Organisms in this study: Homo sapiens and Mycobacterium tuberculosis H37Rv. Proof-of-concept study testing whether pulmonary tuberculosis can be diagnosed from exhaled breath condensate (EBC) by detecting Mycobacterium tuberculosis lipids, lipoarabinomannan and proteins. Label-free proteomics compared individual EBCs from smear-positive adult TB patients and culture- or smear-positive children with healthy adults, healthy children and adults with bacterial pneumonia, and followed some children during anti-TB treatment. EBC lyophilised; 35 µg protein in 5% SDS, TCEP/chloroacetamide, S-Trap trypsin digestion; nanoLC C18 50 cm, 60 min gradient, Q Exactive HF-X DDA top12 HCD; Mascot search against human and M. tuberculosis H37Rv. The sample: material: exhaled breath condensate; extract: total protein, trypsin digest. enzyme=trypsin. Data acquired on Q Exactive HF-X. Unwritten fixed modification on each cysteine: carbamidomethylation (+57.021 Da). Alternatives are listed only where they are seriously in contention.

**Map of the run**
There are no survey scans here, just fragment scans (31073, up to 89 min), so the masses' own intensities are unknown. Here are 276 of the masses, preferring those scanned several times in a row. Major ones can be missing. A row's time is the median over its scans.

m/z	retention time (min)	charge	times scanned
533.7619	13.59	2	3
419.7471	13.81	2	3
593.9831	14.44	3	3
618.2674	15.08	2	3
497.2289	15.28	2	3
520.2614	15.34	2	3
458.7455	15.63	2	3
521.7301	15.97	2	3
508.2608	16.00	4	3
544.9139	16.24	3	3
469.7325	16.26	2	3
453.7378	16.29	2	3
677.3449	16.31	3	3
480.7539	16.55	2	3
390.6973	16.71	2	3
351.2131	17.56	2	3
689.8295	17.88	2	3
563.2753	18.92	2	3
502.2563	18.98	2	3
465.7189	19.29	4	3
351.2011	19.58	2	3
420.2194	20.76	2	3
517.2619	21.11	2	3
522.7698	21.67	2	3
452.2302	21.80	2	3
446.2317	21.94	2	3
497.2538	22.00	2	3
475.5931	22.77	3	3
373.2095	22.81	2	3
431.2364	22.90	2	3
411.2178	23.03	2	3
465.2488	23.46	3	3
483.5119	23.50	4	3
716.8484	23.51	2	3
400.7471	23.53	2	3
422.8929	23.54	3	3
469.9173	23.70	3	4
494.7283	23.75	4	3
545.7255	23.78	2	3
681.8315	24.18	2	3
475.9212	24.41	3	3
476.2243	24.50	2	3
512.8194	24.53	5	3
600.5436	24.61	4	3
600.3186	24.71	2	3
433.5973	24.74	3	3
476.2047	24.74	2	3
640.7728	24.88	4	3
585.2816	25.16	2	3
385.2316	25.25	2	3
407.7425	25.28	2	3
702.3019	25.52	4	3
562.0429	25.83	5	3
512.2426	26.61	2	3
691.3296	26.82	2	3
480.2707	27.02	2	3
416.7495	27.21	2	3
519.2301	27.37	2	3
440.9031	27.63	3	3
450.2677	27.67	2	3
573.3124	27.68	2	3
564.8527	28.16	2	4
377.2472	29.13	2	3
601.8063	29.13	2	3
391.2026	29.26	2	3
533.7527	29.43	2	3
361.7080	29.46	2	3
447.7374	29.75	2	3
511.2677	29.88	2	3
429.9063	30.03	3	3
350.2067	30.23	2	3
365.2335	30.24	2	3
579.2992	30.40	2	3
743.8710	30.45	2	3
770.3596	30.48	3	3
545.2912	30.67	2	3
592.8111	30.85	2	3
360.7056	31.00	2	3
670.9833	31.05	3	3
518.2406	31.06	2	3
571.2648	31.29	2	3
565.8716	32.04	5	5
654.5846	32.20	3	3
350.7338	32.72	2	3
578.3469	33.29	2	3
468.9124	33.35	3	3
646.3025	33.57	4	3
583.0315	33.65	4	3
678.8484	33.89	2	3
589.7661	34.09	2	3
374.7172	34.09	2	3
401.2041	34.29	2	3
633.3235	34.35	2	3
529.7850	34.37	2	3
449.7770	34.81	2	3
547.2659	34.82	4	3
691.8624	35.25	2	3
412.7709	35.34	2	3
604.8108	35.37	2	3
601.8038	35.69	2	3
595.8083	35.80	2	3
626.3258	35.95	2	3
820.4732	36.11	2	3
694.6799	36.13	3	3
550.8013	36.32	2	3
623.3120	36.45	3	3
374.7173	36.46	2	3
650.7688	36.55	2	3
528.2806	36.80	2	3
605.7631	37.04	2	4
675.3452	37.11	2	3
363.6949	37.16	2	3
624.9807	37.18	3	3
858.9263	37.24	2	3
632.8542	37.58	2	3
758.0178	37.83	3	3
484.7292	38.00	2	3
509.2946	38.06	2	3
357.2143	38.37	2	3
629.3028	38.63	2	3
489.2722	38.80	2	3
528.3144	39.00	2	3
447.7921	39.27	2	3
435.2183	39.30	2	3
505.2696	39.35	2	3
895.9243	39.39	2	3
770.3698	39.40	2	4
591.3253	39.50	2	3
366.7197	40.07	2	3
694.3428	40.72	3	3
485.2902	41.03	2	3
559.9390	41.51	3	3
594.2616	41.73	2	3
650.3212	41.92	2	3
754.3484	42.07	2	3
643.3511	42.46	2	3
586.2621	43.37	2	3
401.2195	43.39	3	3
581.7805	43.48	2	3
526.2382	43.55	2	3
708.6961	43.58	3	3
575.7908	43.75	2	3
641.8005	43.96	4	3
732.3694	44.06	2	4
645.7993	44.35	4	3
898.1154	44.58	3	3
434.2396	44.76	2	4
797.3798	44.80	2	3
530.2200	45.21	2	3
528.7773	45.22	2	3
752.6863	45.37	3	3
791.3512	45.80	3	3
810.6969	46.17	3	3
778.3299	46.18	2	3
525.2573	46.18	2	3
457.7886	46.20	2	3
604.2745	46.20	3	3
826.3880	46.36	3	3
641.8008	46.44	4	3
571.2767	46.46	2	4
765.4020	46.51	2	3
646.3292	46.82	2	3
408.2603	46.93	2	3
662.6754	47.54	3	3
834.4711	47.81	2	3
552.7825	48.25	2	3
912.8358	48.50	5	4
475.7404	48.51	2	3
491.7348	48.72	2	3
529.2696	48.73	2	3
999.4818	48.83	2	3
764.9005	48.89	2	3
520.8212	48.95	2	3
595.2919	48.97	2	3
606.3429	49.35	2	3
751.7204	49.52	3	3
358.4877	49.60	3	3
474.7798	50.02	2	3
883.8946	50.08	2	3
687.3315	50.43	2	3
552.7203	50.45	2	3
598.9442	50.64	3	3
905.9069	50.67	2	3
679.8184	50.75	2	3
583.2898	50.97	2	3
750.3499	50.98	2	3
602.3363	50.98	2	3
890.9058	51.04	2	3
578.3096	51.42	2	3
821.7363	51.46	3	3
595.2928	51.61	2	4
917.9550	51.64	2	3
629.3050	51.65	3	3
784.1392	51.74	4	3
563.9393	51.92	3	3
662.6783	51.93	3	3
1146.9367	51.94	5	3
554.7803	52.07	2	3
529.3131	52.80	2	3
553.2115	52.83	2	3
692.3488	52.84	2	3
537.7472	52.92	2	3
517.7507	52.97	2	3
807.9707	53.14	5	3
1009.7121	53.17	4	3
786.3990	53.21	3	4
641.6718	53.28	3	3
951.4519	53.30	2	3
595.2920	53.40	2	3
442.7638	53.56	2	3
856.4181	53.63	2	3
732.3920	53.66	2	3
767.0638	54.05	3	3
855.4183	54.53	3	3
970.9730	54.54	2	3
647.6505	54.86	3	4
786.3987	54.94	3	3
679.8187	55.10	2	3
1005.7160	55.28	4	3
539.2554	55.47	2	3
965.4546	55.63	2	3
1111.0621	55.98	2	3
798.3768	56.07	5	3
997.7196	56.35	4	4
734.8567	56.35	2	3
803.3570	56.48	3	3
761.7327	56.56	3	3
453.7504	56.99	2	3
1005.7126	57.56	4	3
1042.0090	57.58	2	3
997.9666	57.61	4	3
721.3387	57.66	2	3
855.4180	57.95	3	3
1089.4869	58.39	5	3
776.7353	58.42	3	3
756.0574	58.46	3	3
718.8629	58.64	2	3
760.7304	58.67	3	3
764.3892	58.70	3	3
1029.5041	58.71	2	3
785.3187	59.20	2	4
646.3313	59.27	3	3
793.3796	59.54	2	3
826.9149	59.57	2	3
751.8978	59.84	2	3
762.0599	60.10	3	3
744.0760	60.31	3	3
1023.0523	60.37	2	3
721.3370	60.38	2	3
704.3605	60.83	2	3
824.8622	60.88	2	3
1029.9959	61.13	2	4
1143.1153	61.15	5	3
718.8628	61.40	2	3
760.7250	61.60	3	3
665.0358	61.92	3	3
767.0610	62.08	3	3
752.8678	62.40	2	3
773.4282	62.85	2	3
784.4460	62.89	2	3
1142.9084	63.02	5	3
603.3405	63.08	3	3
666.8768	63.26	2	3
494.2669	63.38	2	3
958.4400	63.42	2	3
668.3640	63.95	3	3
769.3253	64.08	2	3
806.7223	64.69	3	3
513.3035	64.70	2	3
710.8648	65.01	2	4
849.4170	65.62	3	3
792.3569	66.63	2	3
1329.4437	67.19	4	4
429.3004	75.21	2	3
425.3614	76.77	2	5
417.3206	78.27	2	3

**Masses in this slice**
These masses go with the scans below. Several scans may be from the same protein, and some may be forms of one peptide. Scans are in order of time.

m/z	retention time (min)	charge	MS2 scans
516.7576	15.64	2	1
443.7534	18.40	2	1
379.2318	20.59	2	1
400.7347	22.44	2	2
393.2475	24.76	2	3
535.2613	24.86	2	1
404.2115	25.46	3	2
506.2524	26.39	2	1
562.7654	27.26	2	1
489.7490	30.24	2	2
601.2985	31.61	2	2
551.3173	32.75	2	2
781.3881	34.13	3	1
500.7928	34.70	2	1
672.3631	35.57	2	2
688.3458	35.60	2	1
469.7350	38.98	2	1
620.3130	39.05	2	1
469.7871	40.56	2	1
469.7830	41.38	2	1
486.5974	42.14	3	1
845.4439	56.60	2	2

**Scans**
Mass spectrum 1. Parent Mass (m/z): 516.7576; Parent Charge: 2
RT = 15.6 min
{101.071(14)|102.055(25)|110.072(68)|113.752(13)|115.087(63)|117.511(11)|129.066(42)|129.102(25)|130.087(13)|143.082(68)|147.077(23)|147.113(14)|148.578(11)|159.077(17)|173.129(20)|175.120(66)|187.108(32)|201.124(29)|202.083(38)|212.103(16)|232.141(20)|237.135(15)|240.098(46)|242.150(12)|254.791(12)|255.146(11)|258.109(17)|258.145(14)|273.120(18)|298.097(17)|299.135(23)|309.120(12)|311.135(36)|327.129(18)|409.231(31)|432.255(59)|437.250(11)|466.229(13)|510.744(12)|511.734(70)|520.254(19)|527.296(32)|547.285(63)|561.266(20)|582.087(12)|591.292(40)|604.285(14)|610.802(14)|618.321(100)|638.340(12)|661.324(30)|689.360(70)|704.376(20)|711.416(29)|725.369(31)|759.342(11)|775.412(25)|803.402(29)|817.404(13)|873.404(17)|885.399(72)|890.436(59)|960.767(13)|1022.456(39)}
Explained peaks:
175.120  y1
232.141  y2
432.255  y4
547.285  y5
618.321  y6
689.360  y7
803.402  y8
890.436  y9
143.082  b2
873.404  y9-NH3
212.103  b3-H2O
327.129  b4-NH3
115.087  a2
258.109  internal AAD
258.145  internal SLG
273.120  internal ASN
Plausible peptides:
1. AASNAADSLGR, confident, 99%
Source protein: Conserved protein (Rv1977, O53978, Mycobacterium tuberculosis)
Another precursor seems to contribute: AGVTVVHCSASAPHR, 3+, precursor 516.93. Ions: b2 129.066, y3 409.231, y6 638.340, y7 725.369, y8 885.399, y9 1022.456

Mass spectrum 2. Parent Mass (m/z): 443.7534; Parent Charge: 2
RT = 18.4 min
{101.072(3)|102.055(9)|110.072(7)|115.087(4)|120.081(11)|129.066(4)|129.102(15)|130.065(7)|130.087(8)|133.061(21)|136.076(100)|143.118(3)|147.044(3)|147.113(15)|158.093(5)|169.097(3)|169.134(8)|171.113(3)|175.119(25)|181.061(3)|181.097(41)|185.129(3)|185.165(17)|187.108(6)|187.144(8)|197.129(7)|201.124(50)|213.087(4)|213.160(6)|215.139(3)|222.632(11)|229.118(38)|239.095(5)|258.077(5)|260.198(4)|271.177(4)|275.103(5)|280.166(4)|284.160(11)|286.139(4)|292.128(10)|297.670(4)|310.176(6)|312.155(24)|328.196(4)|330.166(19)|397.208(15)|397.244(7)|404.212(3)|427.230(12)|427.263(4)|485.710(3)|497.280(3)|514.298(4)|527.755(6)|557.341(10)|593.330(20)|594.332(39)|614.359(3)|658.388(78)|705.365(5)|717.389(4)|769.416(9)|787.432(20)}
Explained peaks:
175.119  y1
222.632  y4 2+
557.341  y5
658.388  y6
787.432  y7
229.118  b2
330.166  b3
158.093  y1-NH3
427.230  y4-NH3
769.416  y7-H2O
312.155  b3-H2O
593.330  b6-H2O
201.124  a2
169.097  internal PA
187.144  internal TI-CO
197.129  internal TI-H2O
215.139  internal TI
102.055  immonium E
Plausible peptides:
1. VETIPATR, confident, 99%
Source protein: Conserved protein (Rv2409c, P71734, Mycobacterium tuberculosis)

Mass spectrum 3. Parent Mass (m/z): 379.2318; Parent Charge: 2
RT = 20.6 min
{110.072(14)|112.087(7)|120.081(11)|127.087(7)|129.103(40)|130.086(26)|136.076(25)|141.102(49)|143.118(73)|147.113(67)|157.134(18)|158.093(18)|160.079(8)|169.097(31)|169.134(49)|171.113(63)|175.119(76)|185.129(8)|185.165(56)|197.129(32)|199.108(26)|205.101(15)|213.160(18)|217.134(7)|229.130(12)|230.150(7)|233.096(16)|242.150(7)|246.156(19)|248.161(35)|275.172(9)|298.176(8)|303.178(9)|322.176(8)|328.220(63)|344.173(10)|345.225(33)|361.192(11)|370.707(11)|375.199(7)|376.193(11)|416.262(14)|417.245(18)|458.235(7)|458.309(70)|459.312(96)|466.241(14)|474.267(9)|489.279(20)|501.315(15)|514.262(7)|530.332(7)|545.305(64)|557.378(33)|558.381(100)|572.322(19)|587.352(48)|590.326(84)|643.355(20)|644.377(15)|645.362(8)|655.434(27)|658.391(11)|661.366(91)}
Explained peaks:
175.119  y1
246.156  y2
375.199  y3
474.267  y4
587.352  y5
658.391  y6
171.113  b2
158.093  y1-NH3
229.130  y2-NH3
143.118  a2
112.087  immonium R-NH3
Plausible peptides:
1. VALVEAR, fairly confident, 85%
Another precursor seems to contribute: TPVIVAR, 2+, precursor 378.24. Ions: b2 199.108, b3 298.176, y3 345.225, y4 458.309, y5 557.378

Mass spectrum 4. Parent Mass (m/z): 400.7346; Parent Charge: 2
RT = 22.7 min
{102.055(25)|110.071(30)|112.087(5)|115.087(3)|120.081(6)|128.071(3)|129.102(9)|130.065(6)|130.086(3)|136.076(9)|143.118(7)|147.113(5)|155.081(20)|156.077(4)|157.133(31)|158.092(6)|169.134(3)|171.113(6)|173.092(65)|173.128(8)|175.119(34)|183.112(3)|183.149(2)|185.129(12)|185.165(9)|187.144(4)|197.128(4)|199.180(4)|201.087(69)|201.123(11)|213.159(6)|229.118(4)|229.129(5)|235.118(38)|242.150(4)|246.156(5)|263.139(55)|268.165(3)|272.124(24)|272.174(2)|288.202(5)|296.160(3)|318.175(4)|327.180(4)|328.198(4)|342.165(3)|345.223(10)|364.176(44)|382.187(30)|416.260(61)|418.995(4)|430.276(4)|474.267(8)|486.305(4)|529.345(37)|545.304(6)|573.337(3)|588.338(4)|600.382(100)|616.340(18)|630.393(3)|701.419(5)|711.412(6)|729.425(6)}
Explained peaks:
175.119  y1
288.202  y2
345.223  y3
416.260  y4
529.345  y5
600.382  y6
729.425  y7
201.087  b2
272.124  b3
158.092  y1-NH3
328.198  y3-NH3
711.412  y7-H2O
173.092  a2
143.118  internal GL-CO
157.133  internal AI-CO
171.113  internal GL
185.129  internal AI
242.150  internal IAG
102.055  immonium E
112.087  immonium R-NH3
Plausible peptides:
1. AEAIAGLR, fairly confident, 90%
2. AEALGLAR, doubtful, 5%
More than one peptide fits the precursor and some of the fragments.
Source protein: Phenolphthiocerol/phthiocerol polyketide synthase subunit D (ppsD, P9WQE3, Mycobacterium tuberculosis)

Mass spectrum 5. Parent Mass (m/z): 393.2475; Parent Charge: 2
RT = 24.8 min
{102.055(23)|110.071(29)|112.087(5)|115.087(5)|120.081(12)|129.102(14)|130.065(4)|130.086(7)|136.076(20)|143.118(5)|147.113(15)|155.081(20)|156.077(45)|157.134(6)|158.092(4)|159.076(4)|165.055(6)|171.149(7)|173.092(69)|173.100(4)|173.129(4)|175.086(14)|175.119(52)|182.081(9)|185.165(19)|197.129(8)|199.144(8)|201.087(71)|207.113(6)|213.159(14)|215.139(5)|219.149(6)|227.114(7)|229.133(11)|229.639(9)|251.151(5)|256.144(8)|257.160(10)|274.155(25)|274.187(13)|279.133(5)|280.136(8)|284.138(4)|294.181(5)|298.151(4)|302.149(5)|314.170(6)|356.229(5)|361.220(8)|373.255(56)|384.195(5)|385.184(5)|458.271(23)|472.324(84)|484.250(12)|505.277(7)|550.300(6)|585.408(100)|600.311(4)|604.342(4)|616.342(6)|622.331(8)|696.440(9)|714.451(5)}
Explained peaks:
175.119  y1
274.187  y2
373.255  y3
472.324  y4
585.408  y5
714.451  y6
201.087  b2
314.170  b3
158.092  y1-NH3
257.160  y2-NH3
356.229  y3-NH3
696.440  y6-H2O
173.092  a2
171.149  internal VV-CO
185.165  internal IV-CO
199.144  internal VV
213.159  internal IV
102.055  immonium E
112.087  immonium R-NH3
Plausible peptides:
1. AEIVVVR, confident, 99%
Source protein: Phenolphthiocerol/phthiocerol polyketide synthase subunit D (ppsD, P9WQE3, Mycobacterium tuberculosis)

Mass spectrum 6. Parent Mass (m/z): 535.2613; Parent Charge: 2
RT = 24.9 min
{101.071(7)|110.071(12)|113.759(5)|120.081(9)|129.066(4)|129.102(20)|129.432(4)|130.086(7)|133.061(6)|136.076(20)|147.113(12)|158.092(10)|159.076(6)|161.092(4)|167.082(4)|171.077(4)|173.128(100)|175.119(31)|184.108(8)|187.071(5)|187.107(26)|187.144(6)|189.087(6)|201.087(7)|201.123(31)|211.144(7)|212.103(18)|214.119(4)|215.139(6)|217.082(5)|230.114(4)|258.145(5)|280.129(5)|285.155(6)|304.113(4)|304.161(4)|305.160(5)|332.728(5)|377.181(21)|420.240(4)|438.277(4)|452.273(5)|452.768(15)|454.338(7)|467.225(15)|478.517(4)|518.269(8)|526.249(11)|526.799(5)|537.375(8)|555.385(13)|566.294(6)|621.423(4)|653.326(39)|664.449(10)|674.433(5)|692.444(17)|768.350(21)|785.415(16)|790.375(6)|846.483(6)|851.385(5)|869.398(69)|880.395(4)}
Explained peaks:
175.119  y1
304.161  y2
467.225  y3
566.294  y4
653.326  y5
768.350  y6
869.398  y7
201.123  b2
158.092  y1-NH3
851.385  y7-H2O
173.128  a2
187.107  internal SV
187.144  internal LT-CO
189.087  internal TD-CO
215.139  internal LT
217.082  internal TD
304.113  internal TDS
136.076  immonium Y
Plausible peptides:
1. SLTDSVYER, confident, 99%
Source protein: ATP-dependent Clp protease proteolytic subunit 1 (clpP1, P9WPC5, Mycobacterium tuberculosis)

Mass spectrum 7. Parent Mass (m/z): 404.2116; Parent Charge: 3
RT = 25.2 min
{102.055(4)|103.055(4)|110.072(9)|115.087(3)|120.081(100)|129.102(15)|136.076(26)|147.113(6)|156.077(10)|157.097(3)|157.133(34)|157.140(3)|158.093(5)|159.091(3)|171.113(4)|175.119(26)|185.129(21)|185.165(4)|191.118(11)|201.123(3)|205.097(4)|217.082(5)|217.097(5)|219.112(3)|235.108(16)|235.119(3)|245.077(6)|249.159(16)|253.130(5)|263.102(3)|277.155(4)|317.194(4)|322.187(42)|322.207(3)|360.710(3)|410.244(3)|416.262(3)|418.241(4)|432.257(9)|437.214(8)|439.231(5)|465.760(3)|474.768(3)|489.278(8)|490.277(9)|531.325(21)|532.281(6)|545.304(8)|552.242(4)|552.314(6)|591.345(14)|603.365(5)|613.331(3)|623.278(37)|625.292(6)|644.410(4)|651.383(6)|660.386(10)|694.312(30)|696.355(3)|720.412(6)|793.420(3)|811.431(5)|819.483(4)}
Explained peaks:
156.077  y1
253.130  y2
720.412  y6
360.710  y6 2+
819.483  y7
410.244  y7 2+
474.768  y8 2+
532.281  y9 2+
263.102  b2
235.119  y2-H2O
465.760  y8-H2O 2+
235.108  a2
102.055  immonium E
110.072  immonium H
120.081  immonium F
Plausible peptides:
1. FDEVLRPTPH, fairly confident, 85%
Source protein: Conserved protein (Rv2409c, P71734, Mycobacterium tuberculosis)

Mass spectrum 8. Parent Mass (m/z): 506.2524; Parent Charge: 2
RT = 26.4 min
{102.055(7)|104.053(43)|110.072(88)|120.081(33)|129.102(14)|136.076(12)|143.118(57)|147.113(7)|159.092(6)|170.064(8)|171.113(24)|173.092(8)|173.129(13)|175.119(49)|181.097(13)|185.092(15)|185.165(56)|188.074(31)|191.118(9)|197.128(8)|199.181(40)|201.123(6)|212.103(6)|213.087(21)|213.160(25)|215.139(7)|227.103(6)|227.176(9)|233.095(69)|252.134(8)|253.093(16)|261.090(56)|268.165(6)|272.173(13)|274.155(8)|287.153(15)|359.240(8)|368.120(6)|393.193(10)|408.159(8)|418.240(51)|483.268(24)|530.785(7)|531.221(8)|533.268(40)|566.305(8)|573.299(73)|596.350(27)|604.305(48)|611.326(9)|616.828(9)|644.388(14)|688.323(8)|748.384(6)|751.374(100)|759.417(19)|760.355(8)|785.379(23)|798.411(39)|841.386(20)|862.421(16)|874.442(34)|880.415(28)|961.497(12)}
Explained peaks:
175.119  y1
644.388  y5
759.417  y6
874.442  y7
253.093  b2
368.120  b3
110.072  immonium H
159.092  immonium W
Plausible peptides:
1. HDDVIAWR, confident, 99%
Source protein: Phenolphthiocerol/phthiocerol polyketide synthase subunit D (ppsD, P9WQE3, Mycobacterium tuberculosis)
Another precursor seems to contribute: MEFADGSVR, 2+, precursor 506.23. Ions: b2 261.090, b3 408.159, y4 418.240, y5 533.268, y6 604.305, y7 751.374, y8 880.415

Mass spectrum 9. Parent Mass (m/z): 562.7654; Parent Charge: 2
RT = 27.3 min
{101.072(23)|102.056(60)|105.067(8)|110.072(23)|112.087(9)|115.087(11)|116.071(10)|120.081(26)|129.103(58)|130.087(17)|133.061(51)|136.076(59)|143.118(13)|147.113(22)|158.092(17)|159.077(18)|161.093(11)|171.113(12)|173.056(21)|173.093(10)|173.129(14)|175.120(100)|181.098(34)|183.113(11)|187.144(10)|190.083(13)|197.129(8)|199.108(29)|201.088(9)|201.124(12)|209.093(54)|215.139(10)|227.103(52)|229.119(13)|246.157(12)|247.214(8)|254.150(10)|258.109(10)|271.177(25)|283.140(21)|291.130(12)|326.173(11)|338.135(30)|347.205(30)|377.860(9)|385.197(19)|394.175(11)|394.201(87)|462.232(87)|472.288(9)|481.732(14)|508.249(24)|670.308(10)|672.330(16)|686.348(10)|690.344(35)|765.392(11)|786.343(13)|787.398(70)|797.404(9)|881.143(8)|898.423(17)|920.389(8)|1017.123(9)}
Explained peaks:
175.120  y1
246.157  y2
347.205  y3
462.232  y4
690.344  y6
787.398  y7
394.201  y7 2+
209.093  b2
338.135  b3
158.092  y1-NH3
672.330  y6-H2O
385.197  y7-H2O 2+
898.423  y8-H2O
181.098  a2
173.093  internal TA
199.108  internal PE-CO
201.124  internal EV-CO
227.103  internal PE
229.119  internal EV
326.173  internal PEV
101.072  immonium Q
102.056  immonium E
112.087  immonium R-NH3
Plausible peptides:
1. [Gln->pyro-Glu]-QPEPEVDTAR, confident, 99%
Source protein: Probable conserved integral membrane protein (Rv0308, O07235, Mycobacterium tuberculosis)

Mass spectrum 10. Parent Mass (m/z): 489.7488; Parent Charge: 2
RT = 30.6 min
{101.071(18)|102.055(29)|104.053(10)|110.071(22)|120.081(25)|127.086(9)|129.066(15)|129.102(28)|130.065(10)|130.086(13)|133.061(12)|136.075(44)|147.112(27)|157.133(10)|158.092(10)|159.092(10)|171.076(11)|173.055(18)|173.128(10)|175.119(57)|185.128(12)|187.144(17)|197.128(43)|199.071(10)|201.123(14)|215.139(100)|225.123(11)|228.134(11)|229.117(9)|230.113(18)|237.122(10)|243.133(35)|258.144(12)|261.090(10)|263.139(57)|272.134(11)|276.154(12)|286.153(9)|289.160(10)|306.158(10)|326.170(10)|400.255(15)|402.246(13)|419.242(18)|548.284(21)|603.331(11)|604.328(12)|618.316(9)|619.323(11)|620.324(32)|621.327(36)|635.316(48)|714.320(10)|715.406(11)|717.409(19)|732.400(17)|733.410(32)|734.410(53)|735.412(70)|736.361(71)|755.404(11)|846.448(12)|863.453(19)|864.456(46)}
Explained peaks:
175.119  y1
306.158  y2
419.242  y3
548.284  y4
635.316  y5
736.361  y6
243.133  b2
158.092  y1-NH3
225.123  b2-H2O
326.170  b3-H2O
102.055  a1
215.139  a2
104.053  immonium M
Plausible peptides:
1. EITSELMR, confident, 99%
Source protein: Probable membrane protein (Rv1920, O53962, Mycobacterium tuberculosis)

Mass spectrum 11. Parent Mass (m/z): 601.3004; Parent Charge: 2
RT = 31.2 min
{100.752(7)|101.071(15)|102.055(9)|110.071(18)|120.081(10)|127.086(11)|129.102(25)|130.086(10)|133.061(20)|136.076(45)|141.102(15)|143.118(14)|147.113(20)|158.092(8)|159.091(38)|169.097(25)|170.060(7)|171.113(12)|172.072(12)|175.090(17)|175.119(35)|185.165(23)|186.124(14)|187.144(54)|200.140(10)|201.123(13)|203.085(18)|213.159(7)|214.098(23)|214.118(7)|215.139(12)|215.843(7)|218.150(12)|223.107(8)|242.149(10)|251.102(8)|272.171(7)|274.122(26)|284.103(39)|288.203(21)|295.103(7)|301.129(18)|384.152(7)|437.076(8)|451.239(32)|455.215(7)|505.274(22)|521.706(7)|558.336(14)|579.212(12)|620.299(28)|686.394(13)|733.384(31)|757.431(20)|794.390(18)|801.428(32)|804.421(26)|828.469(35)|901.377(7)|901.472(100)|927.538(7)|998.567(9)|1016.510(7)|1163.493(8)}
Explained peaks:
175.119  y1
505.274  y5
620.299  y6
733.384  y7
804.421  y8
901.472  y9
451.239  y9 2+
301.129  b2
158.092  y1-NH3
284.103  b2-NH3
159.091  immonium W
Plausible peptides:
1. WNPAIDASATR, confident, 99%
Source protein: Phenolphthiocerol/phthiocerol polyketide synthase subunit D (ppsD, P9WQE3, Mycobacterium tuberculosis)

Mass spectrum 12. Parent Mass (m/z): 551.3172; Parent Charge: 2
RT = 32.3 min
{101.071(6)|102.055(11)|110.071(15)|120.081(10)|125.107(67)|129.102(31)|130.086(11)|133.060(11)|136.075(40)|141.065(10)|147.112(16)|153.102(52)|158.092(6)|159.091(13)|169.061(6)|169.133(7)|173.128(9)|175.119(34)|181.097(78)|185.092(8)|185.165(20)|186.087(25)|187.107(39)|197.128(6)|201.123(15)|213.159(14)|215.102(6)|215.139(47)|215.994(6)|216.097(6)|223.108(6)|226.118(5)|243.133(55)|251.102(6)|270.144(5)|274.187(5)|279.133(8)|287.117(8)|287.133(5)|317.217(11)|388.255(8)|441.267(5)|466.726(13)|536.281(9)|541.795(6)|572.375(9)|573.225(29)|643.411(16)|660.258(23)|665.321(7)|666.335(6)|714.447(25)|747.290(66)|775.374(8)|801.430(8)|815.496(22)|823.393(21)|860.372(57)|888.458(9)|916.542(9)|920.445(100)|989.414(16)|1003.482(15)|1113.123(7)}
Explained peaks:
147.112  y1
317.217  y3
388.255  y4
572.375  y6
643.411  y7
714.447  y8
815.496  y9
916.542  y10
186.087  b2
287.133  b3
129.102  y1-H2O
130.086  y1-NH3
169.061  b2-NH3
158.092  a2
Plausible peptides:
1. ANTTAAALAGLK, fairly confident, 90%
Source protein: Probable acetyl-CoA acetyltransferase (fadA4, P9WG69, Mycobacterium tuberculosis)

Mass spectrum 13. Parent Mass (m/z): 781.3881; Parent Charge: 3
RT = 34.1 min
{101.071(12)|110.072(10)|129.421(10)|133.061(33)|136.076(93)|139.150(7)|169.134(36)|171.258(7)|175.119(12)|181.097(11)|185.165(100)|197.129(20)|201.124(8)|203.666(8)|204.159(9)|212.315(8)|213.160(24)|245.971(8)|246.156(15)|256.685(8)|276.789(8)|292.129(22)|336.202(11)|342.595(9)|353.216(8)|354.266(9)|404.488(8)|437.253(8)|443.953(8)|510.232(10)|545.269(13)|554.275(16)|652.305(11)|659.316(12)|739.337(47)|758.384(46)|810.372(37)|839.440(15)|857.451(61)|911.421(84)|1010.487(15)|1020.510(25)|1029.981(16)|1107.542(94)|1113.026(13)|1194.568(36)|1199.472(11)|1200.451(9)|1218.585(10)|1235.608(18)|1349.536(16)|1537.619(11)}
Explained peaks:
175.119  y1
246.156  y2
652.305  y5
739.337  y6
810.372  y7
911.421  y8
1010.487  y9
1107.542  y10
554.275  y10 2+
1194.568  y11
336.202  b3
437.253  b4
758.384  b7
857.451  b8
1020.510  b9
1235.608  b11
545.269  y10-H2O 2+
1113.026  y20-H2O 2+
839.440  b8-H2O
1218.585  b11-NH3
169.134  internal PV-CO
197.129  internal PV
201.124  internal VT
292.129  internal YQ
101.071  immonium Q
110.072  immonium H
136.076  immonium Y
Plausible peptides:
1. VVHTTGYVYQSPVTASYNEAR, confident, 99%
Source protein: Conserved protein (Rv2409c, P71734, Mycobacterium tuberculosis)

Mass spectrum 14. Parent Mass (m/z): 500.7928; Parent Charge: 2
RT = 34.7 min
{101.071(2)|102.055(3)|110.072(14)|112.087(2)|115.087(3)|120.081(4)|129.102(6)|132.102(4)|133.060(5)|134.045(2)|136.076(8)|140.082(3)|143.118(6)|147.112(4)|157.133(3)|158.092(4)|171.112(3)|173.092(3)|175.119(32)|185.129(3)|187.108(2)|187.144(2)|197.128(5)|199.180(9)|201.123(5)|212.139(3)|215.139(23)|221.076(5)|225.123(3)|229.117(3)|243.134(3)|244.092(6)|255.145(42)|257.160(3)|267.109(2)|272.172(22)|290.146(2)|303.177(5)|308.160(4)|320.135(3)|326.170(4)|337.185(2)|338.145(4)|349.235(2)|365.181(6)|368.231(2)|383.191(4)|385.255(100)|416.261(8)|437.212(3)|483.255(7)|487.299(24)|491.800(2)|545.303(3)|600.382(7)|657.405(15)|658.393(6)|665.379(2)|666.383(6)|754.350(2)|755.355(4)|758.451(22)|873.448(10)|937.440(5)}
Explained peaks:
175.119  y1
303.177  y2
416.261  y3
487.299  y4
600.382  y5
657.405  y6
758.451  y7
243.134  b2
158.092  y1-NH3
225.123  b2-H2O
326.170  b3-H2O
383.191  b4-H2O
102.055  a1
215.139  a2
101.071  immonium Q
112.087  immonium R-NH3
Plausible peptides:
1. ELTGLALQR, confident, 99%
Source protein: Pup deamidase/depupylase (dop, P9WNU9, Mycobacterium tuberculosis)

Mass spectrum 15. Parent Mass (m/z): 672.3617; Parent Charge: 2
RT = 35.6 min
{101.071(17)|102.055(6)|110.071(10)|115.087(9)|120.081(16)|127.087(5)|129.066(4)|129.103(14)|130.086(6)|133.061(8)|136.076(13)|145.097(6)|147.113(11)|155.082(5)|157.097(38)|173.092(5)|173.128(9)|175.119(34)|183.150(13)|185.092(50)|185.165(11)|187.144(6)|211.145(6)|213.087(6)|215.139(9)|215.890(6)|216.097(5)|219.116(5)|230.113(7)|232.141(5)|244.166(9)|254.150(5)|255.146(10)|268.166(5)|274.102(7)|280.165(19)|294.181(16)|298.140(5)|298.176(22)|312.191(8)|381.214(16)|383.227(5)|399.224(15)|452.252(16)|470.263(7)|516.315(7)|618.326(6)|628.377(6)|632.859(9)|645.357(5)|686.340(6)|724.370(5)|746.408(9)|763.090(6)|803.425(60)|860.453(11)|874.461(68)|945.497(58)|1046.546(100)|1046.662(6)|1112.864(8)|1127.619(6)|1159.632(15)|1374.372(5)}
Explained peaks:
175.119  y1
516.315  y4
645.357  y5
746.408  y6
803.425  y7
874.461  y8
945.497  y9
1046.546  y10
1159.632  y11
185.092  b2
298.176  b3
399.224  b4
470.263  b5
280.165  b3-H2O
381.214  b4-H2O
452.252  b5-H2O
157.097  a2
101.071  internal AG-CO
129.066  internal AG
145.097  internal TA-CO
155.082  internal TA-H2O
173.092  internal TA
183.150  internal PI-CO
187.144  internal IT-CO
211.145  internal PI
215.139  internal IT
230.113  internal AGT
294.181  internal PIT-H2O
312.191  internal PIT
383.227  internal PITA
102.055  immonium E
Plausible peptides:
1. SPITAAGTEVIER, confident, 99%
Source protein: Peptidoglycan glycosyltransferase RodA (rodA, P9WN99, Mycobacterium tuberculosis)

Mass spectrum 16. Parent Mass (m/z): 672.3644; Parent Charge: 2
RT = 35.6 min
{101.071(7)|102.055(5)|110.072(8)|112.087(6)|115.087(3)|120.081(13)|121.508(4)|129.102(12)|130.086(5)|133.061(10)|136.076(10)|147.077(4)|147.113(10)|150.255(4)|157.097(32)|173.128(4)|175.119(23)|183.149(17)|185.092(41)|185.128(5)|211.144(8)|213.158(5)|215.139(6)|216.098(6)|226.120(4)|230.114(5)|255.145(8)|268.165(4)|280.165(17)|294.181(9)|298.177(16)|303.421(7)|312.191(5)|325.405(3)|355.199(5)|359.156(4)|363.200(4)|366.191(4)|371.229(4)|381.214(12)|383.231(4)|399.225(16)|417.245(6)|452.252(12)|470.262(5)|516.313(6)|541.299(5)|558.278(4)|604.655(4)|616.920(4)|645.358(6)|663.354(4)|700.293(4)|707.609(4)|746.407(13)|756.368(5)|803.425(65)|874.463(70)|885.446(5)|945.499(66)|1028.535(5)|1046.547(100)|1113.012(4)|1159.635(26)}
The same precursor as scan 15 and at about the same time. The peaks in common include that scan's y4, y5, y6, y7, y8, y9, y10 and y11.
Explained peaks:
175.119  y1
417.245  y3
516.313  y4
645.358  y5
746.407  y6
803.425  y7
874.463  y8
945.499  y9
1046.547  y10
1159.635  y11
185.092  b2
298.177  b3
399.225  b4
470.262  b5
541.299  b6
1028.535  y10-H2O
280.165  b3-H2O
381.214  b4-H2O
452.252  b5-H2O
157.097  a2
371.229  a4
663.354  prec-H2O 2+
183.149  internal PI-CO
211.144  internal PI
213.158  internal VI
215.139  internal IT
230.114  internal AGT
294.181  internal PIT-H2O
312.191  internal PIT
359.156  internal AGTE
383.231  internal PITA
102.055  immonium E
112.087  immonium R-NH3
Plausible peptides:
1. SPITAAGTEVIER, confident, 99%
Source protein: Peptidoglycan glycosyltransferase RodA (rodA, P9WN99, Mycobacterium tuberculosis)

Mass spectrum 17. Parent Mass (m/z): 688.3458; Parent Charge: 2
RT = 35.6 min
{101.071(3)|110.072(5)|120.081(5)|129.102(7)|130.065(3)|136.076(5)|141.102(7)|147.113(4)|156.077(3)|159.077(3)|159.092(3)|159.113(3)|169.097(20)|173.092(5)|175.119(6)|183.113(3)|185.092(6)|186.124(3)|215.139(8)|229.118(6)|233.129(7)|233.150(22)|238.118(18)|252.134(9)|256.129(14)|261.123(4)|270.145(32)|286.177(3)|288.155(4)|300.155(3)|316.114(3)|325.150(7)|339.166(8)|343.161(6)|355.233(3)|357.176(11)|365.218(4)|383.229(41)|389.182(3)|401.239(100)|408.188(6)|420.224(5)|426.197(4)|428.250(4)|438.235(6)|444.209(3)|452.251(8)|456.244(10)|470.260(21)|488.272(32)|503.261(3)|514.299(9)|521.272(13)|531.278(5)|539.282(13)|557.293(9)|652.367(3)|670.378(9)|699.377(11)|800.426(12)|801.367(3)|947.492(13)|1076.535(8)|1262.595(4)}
Explained peaks:
175.119  y1
514.299  y4
699.377  y6
800.426  y7
947.492  y8
1076.535  y9
1262.595  y11
229.118  b2
300.155  b3
101.071  immonium Q
120.081  immonium F
Plausible peptides:
1. LN[Deamidated]AEFTGQPIER, fairly confident, 90%
Source protein: ATP-dependent Clp protease proteolytic subunit 1 (clpP1, P9WPC5, Mycobacterium tuberculosis)

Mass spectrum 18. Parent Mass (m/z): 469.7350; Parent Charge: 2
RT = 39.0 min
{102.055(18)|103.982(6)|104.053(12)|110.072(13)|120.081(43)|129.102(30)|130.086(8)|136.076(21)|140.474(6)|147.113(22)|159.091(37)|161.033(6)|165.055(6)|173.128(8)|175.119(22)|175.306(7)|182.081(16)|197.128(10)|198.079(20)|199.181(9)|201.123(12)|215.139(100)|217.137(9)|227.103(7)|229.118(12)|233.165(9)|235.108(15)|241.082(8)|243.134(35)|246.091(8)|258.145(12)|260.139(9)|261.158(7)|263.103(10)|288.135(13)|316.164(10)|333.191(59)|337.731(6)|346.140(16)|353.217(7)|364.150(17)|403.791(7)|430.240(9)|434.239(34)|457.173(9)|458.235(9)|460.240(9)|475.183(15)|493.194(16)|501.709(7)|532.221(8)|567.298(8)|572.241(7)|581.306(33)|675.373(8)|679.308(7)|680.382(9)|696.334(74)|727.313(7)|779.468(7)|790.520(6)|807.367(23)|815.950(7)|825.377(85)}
Explained peaks:
147.113  y1
333.191  y2
434.239  y3
581.306  y4
696.334  y5
825.377  y6
243.134  b2
129.102  y1-H2O
130.086  y1-NH3
316.164  y2-NH3
679.308  y5-NH3
807.367  y6-H2O
215.139  a2
235.108  internal DF-CO
260.139  internal TW-CO
263.103  internal DF
288.135  internal TW
346.140  internal DFT-H2O
364.150  internal DFT
493.194  internal EDFT
102.055  immonium E
120.081  immonium F
159.091  immonium W
Plausible peptides:
1. IEDFTWK, confident, 99%
Source protein: 4Fe-4S dicluster domain-containing protein (J8J21_05470, A0ABD4PVY1, Mycobacterium tuberculosis)

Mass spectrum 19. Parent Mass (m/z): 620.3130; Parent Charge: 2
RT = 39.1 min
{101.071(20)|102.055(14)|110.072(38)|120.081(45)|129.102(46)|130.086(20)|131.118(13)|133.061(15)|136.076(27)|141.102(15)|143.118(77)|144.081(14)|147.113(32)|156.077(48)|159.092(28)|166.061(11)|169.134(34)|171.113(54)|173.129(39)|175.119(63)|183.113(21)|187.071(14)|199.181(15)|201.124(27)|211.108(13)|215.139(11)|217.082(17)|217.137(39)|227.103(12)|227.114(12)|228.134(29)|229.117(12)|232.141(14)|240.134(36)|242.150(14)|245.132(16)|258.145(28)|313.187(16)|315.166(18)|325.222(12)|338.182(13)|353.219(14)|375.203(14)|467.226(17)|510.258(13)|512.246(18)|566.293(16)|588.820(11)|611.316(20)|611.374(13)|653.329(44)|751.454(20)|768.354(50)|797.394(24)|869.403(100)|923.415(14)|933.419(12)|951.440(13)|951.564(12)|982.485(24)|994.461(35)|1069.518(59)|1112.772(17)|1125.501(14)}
Compared with scan 6, this peptide measures about 170.10 Da heavier. The peaks in common include that scan's y1, y3, y4, y5, y6 and y7.
Explained peaks:
175.119  y1
467.226  y3
566.293  y4
653.329  y5
768.354  y6
869.403  y7
982.485  y8
1069.518  y9
171.113  b2
258.145  b3
240.134  b3-H2O
353.219  b4-H2O
143.118  a2
611.316  prec-H2O 2+
102.055  immonium E
136.076  immonium Y
Plausible peptides:
1. GLSLTDSVYER, confident, 99%
Source protein: ATP-dependent Clp protease proteolytic subunit 1 (clpP1, P9WPC5, Mycobacterium tuberculosis)

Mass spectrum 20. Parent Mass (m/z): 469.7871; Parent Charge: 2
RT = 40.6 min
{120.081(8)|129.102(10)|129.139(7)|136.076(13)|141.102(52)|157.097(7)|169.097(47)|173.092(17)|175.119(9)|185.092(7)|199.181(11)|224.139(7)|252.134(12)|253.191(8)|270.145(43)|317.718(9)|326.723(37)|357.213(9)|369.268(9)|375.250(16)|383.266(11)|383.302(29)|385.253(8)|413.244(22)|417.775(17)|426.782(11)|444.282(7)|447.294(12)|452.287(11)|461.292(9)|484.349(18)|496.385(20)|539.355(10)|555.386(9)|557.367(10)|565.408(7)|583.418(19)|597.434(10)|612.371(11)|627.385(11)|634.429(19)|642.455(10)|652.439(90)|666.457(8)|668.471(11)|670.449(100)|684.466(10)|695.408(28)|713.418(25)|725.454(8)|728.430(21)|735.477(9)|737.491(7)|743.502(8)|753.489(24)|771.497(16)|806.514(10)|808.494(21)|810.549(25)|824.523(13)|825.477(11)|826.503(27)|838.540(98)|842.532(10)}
Explained peaks:
175.119  y1
385.253  y3
627.385  y5
728.430  y6
825.477  y7
413.244  y7 2+
Plausible peptides:
1. IPTLEPLR, leaning, 75%
Source protein: Pup deamidase/depupylase (dop, P9WNU9, Mycobacterium tuberculosis), if the peptide is right

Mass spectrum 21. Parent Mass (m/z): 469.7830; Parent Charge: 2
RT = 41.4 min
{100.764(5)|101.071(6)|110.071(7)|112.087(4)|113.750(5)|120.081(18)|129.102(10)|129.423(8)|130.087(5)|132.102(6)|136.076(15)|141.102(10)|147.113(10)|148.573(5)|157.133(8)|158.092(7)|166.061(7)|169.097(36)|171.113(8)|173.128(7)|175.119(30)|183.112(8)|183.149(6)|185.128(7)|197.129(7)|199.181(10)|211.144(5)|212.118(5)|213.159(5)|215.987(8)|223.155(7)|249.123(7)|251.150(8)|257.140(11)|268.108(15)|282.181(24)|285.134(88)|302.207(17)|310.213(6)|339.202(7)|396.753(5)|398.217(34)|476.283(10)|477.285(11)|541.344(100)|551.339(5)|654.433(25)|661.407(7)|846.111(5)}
Explained peaks:
175.119  y1
541.344  y5
654.433  y6
285.134  b2
398.217  b3
158.092  y1-NH3
257.140  a2
171.113  internal IG
183.149  internal IP-CO
197.129  internal PV
211.144  internal IP
213.159  internal VI
223.155  internal HI-CO
251.150  internal HI
310.213  internal IPV
110.071  immonium H
112.087  immonium R-NH3
120.081  immonium F
Plausible peptides:
1. FHIPVIGR, fairly confident, 85%
Source protein: 4Fe-4S dicluster domain-containing protein (J8J21_05470, A0ABD4PVY1, Mycobacterium tuberculosis)

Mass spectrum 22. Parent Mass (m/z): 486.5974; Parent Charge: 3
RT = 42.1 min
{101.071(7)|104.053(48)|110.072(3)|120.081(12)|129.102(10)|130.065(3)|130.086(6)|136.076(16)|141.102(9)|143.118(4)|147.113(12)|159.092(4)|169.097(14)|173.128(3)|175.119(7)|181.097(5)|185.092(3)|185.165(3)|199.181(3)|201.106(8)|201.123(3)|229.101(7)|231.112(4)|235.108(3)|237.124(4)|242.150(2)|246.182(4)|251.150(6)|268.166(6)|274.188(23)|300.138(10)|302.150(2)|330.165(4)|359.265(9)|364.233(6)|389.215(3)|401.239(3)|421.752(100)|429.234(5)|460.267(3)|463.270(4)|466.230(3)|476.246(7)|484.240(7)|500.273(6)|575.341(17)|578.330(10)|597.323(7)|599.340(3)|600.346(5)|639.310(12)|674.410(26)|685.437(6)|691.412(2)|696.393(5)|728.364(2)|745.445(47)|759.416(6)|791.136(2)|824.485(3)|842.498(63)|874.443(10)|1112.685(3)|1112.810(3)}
Explained peaks:
175.119  y1
274.188  y2
389.215  y3
476.246  y4
639.310  y5
251.150  b2
364.233  b3
578.330  b5
691.412  b6
401.239  b7-H2O 2+
101.071  immonium Q
110.072  immonium H
136.076  immonium Y
Plausible peptides:
1. LHLVDLQYSDVR, confident, 99%
Source protein: Pup deamidase/depupylase (dop, P9WNU9, Mycobacterium tuberculosis)
Another precursor seems to contribute: MPAVTDLVK, 2+, precursor 487.27. Ions: y1 147.113, b2 229.101, y2 246.182, b3 300.138, y3 359.265, y5 575.341, y6 674.410, b7 728.364, y7 745.445, y8 842.498

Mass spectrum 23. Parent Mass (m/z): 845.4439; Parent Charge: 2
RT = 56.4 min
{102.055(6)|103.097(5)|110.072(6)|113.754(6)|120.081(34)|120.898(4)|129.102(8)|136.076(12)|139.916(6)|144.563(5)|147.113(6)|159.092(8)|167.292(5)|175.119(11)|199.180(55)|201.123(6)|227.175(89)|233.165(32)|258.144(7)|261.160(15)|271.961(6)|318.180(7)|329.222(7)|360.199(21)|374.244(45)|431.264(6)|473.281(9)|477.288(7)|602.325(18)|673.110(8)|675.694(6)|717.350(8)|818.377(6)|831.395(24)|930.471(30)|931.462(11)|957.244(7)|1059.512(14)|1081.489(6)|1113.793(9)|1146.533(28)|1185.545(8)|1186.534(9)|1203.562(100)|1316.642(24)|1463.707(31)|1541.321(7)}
Explained peaks:
175.119  y1
360.199  y3
473.281  y4
602.325  y5
717.350  y6
831.395  y7
930.471  y8
1059.512  y9
1146.533  y10
1203.562  y11
1316.642  y12
1463.707  y13
227.175  b2
374.244  b3
1185.545  y11-H2O
1186.534  y11-NH3
199.180  a2
233.165  internal IF-CO
258.144  internal LGS
261.160  internal IF
318.180  internal FLG
431.264  internal IFLG
102.055  immonium E
120.081  immonium F
Plausible peptides:
1. IIFLGSEVNDEIANR, confident, 99%
Source protein: ATP-dependent Clp protease proteolytic subunit 1 (clpP1, P9WPC5, Mycobacterium tuberculosis)

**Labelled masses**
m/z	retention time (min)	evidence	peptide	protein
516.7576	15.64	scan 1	AASNAADSLGR	Conserved protein (O53978)
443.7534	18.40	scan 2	VETIPATR	Conserved protein (P71734)
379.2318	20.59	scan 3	VALVEAR	-
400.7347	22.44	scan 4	AEAIAGLR	ppsD
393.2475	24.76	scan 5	AEIVVVR	ppsD
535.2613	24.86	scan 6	SLTDSVYER	clpP1
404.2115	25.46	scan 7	FDEVLRPTPH	Conserved protein (P71734)
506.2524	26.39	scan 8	HDDVIAWR	ppsD
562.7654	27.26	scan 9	[Gln->pyro-Glu]-QPEPEVDTAR	Probable conserved integral membrane protein (O07235)
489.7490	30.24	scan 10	EITSELMR	Probable membrane protein (O53962)
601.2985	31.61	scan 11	WNPAIDASATR	ppsD
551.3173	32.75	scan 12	ANTTAAALAGLK	fadA4
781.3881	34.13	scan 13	VVHTTGYVYQSPVTASYNEAR	Conserved protein (P71734)
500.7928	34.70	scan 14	ELTGLALQR	dop
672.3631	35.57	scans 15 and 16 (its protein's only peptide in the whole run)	SPITAAGTEVIER	rodA (rests on one peptide)
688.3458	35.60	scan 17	LN[Deamidated]AEFTGQPIER	clpP1
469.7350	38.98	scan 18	IEDFTWK	4Fe-4S dicluster domain-containing protein (A0ABD4PVY1)
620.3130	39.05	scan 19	GLSLTDSVYER	clpP1
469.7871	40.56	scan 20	IPTLEPLR (uncertain)	dop, if the peptide is right
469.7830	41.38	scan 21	FHIPVIGR	4Fe-4S dicluster domain-containing protein (A0ABD4PVY1)
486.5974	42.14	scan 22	LHLVDLQYSDVR	dop
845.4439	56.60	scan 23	IIFLGSEVNDEIANR	clpP1

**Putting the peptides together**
- Scans 2, 7 and 13: 3 peptides of Conserved protein (Rv2409c, P71734, Mycobacterium tuberculosis). These scans cover residues 6-26, 42-49 and 107-116 of its 279 residues.
- Scans 4, 5, 8 and 11: 4 peptides of Phenolphthiocerol/phthiocerol polyketide synthase subunit D (ppsD, P9WQE3, Mycobacterium tuberculosis). These scans cover residues 414-424, 535-542, 1405-1412 and 1489-1495 of its 1827 residues.
- Scans 6, 17, 19 and 23: 4 peptides of ATP-dependent Clp protease proteolytic subunit 1 (clpP1, P9WPC5, Mycobacterium tuberculosis). These scans cover residues 13-23, 29-43 and 153-164 of its 200 residues.
- Scans 14 and 22: 2 peptides of Pup deamidase/depupylase (dop, P9WNU9, Mycobacterium tuberculosis). These scans cover residues 311-319 and 388-399 of its 505 residues. Scan 20 may belong here too.
- Scans 18 and 21: 2 peptides of 4Fe-4S dicluster domain-containing protein (J8J21_05470, A0ABD4PVY1, Mycobacterium tuberculosis). These scans cover residues 100-107 and 281-287 of its 882 residues.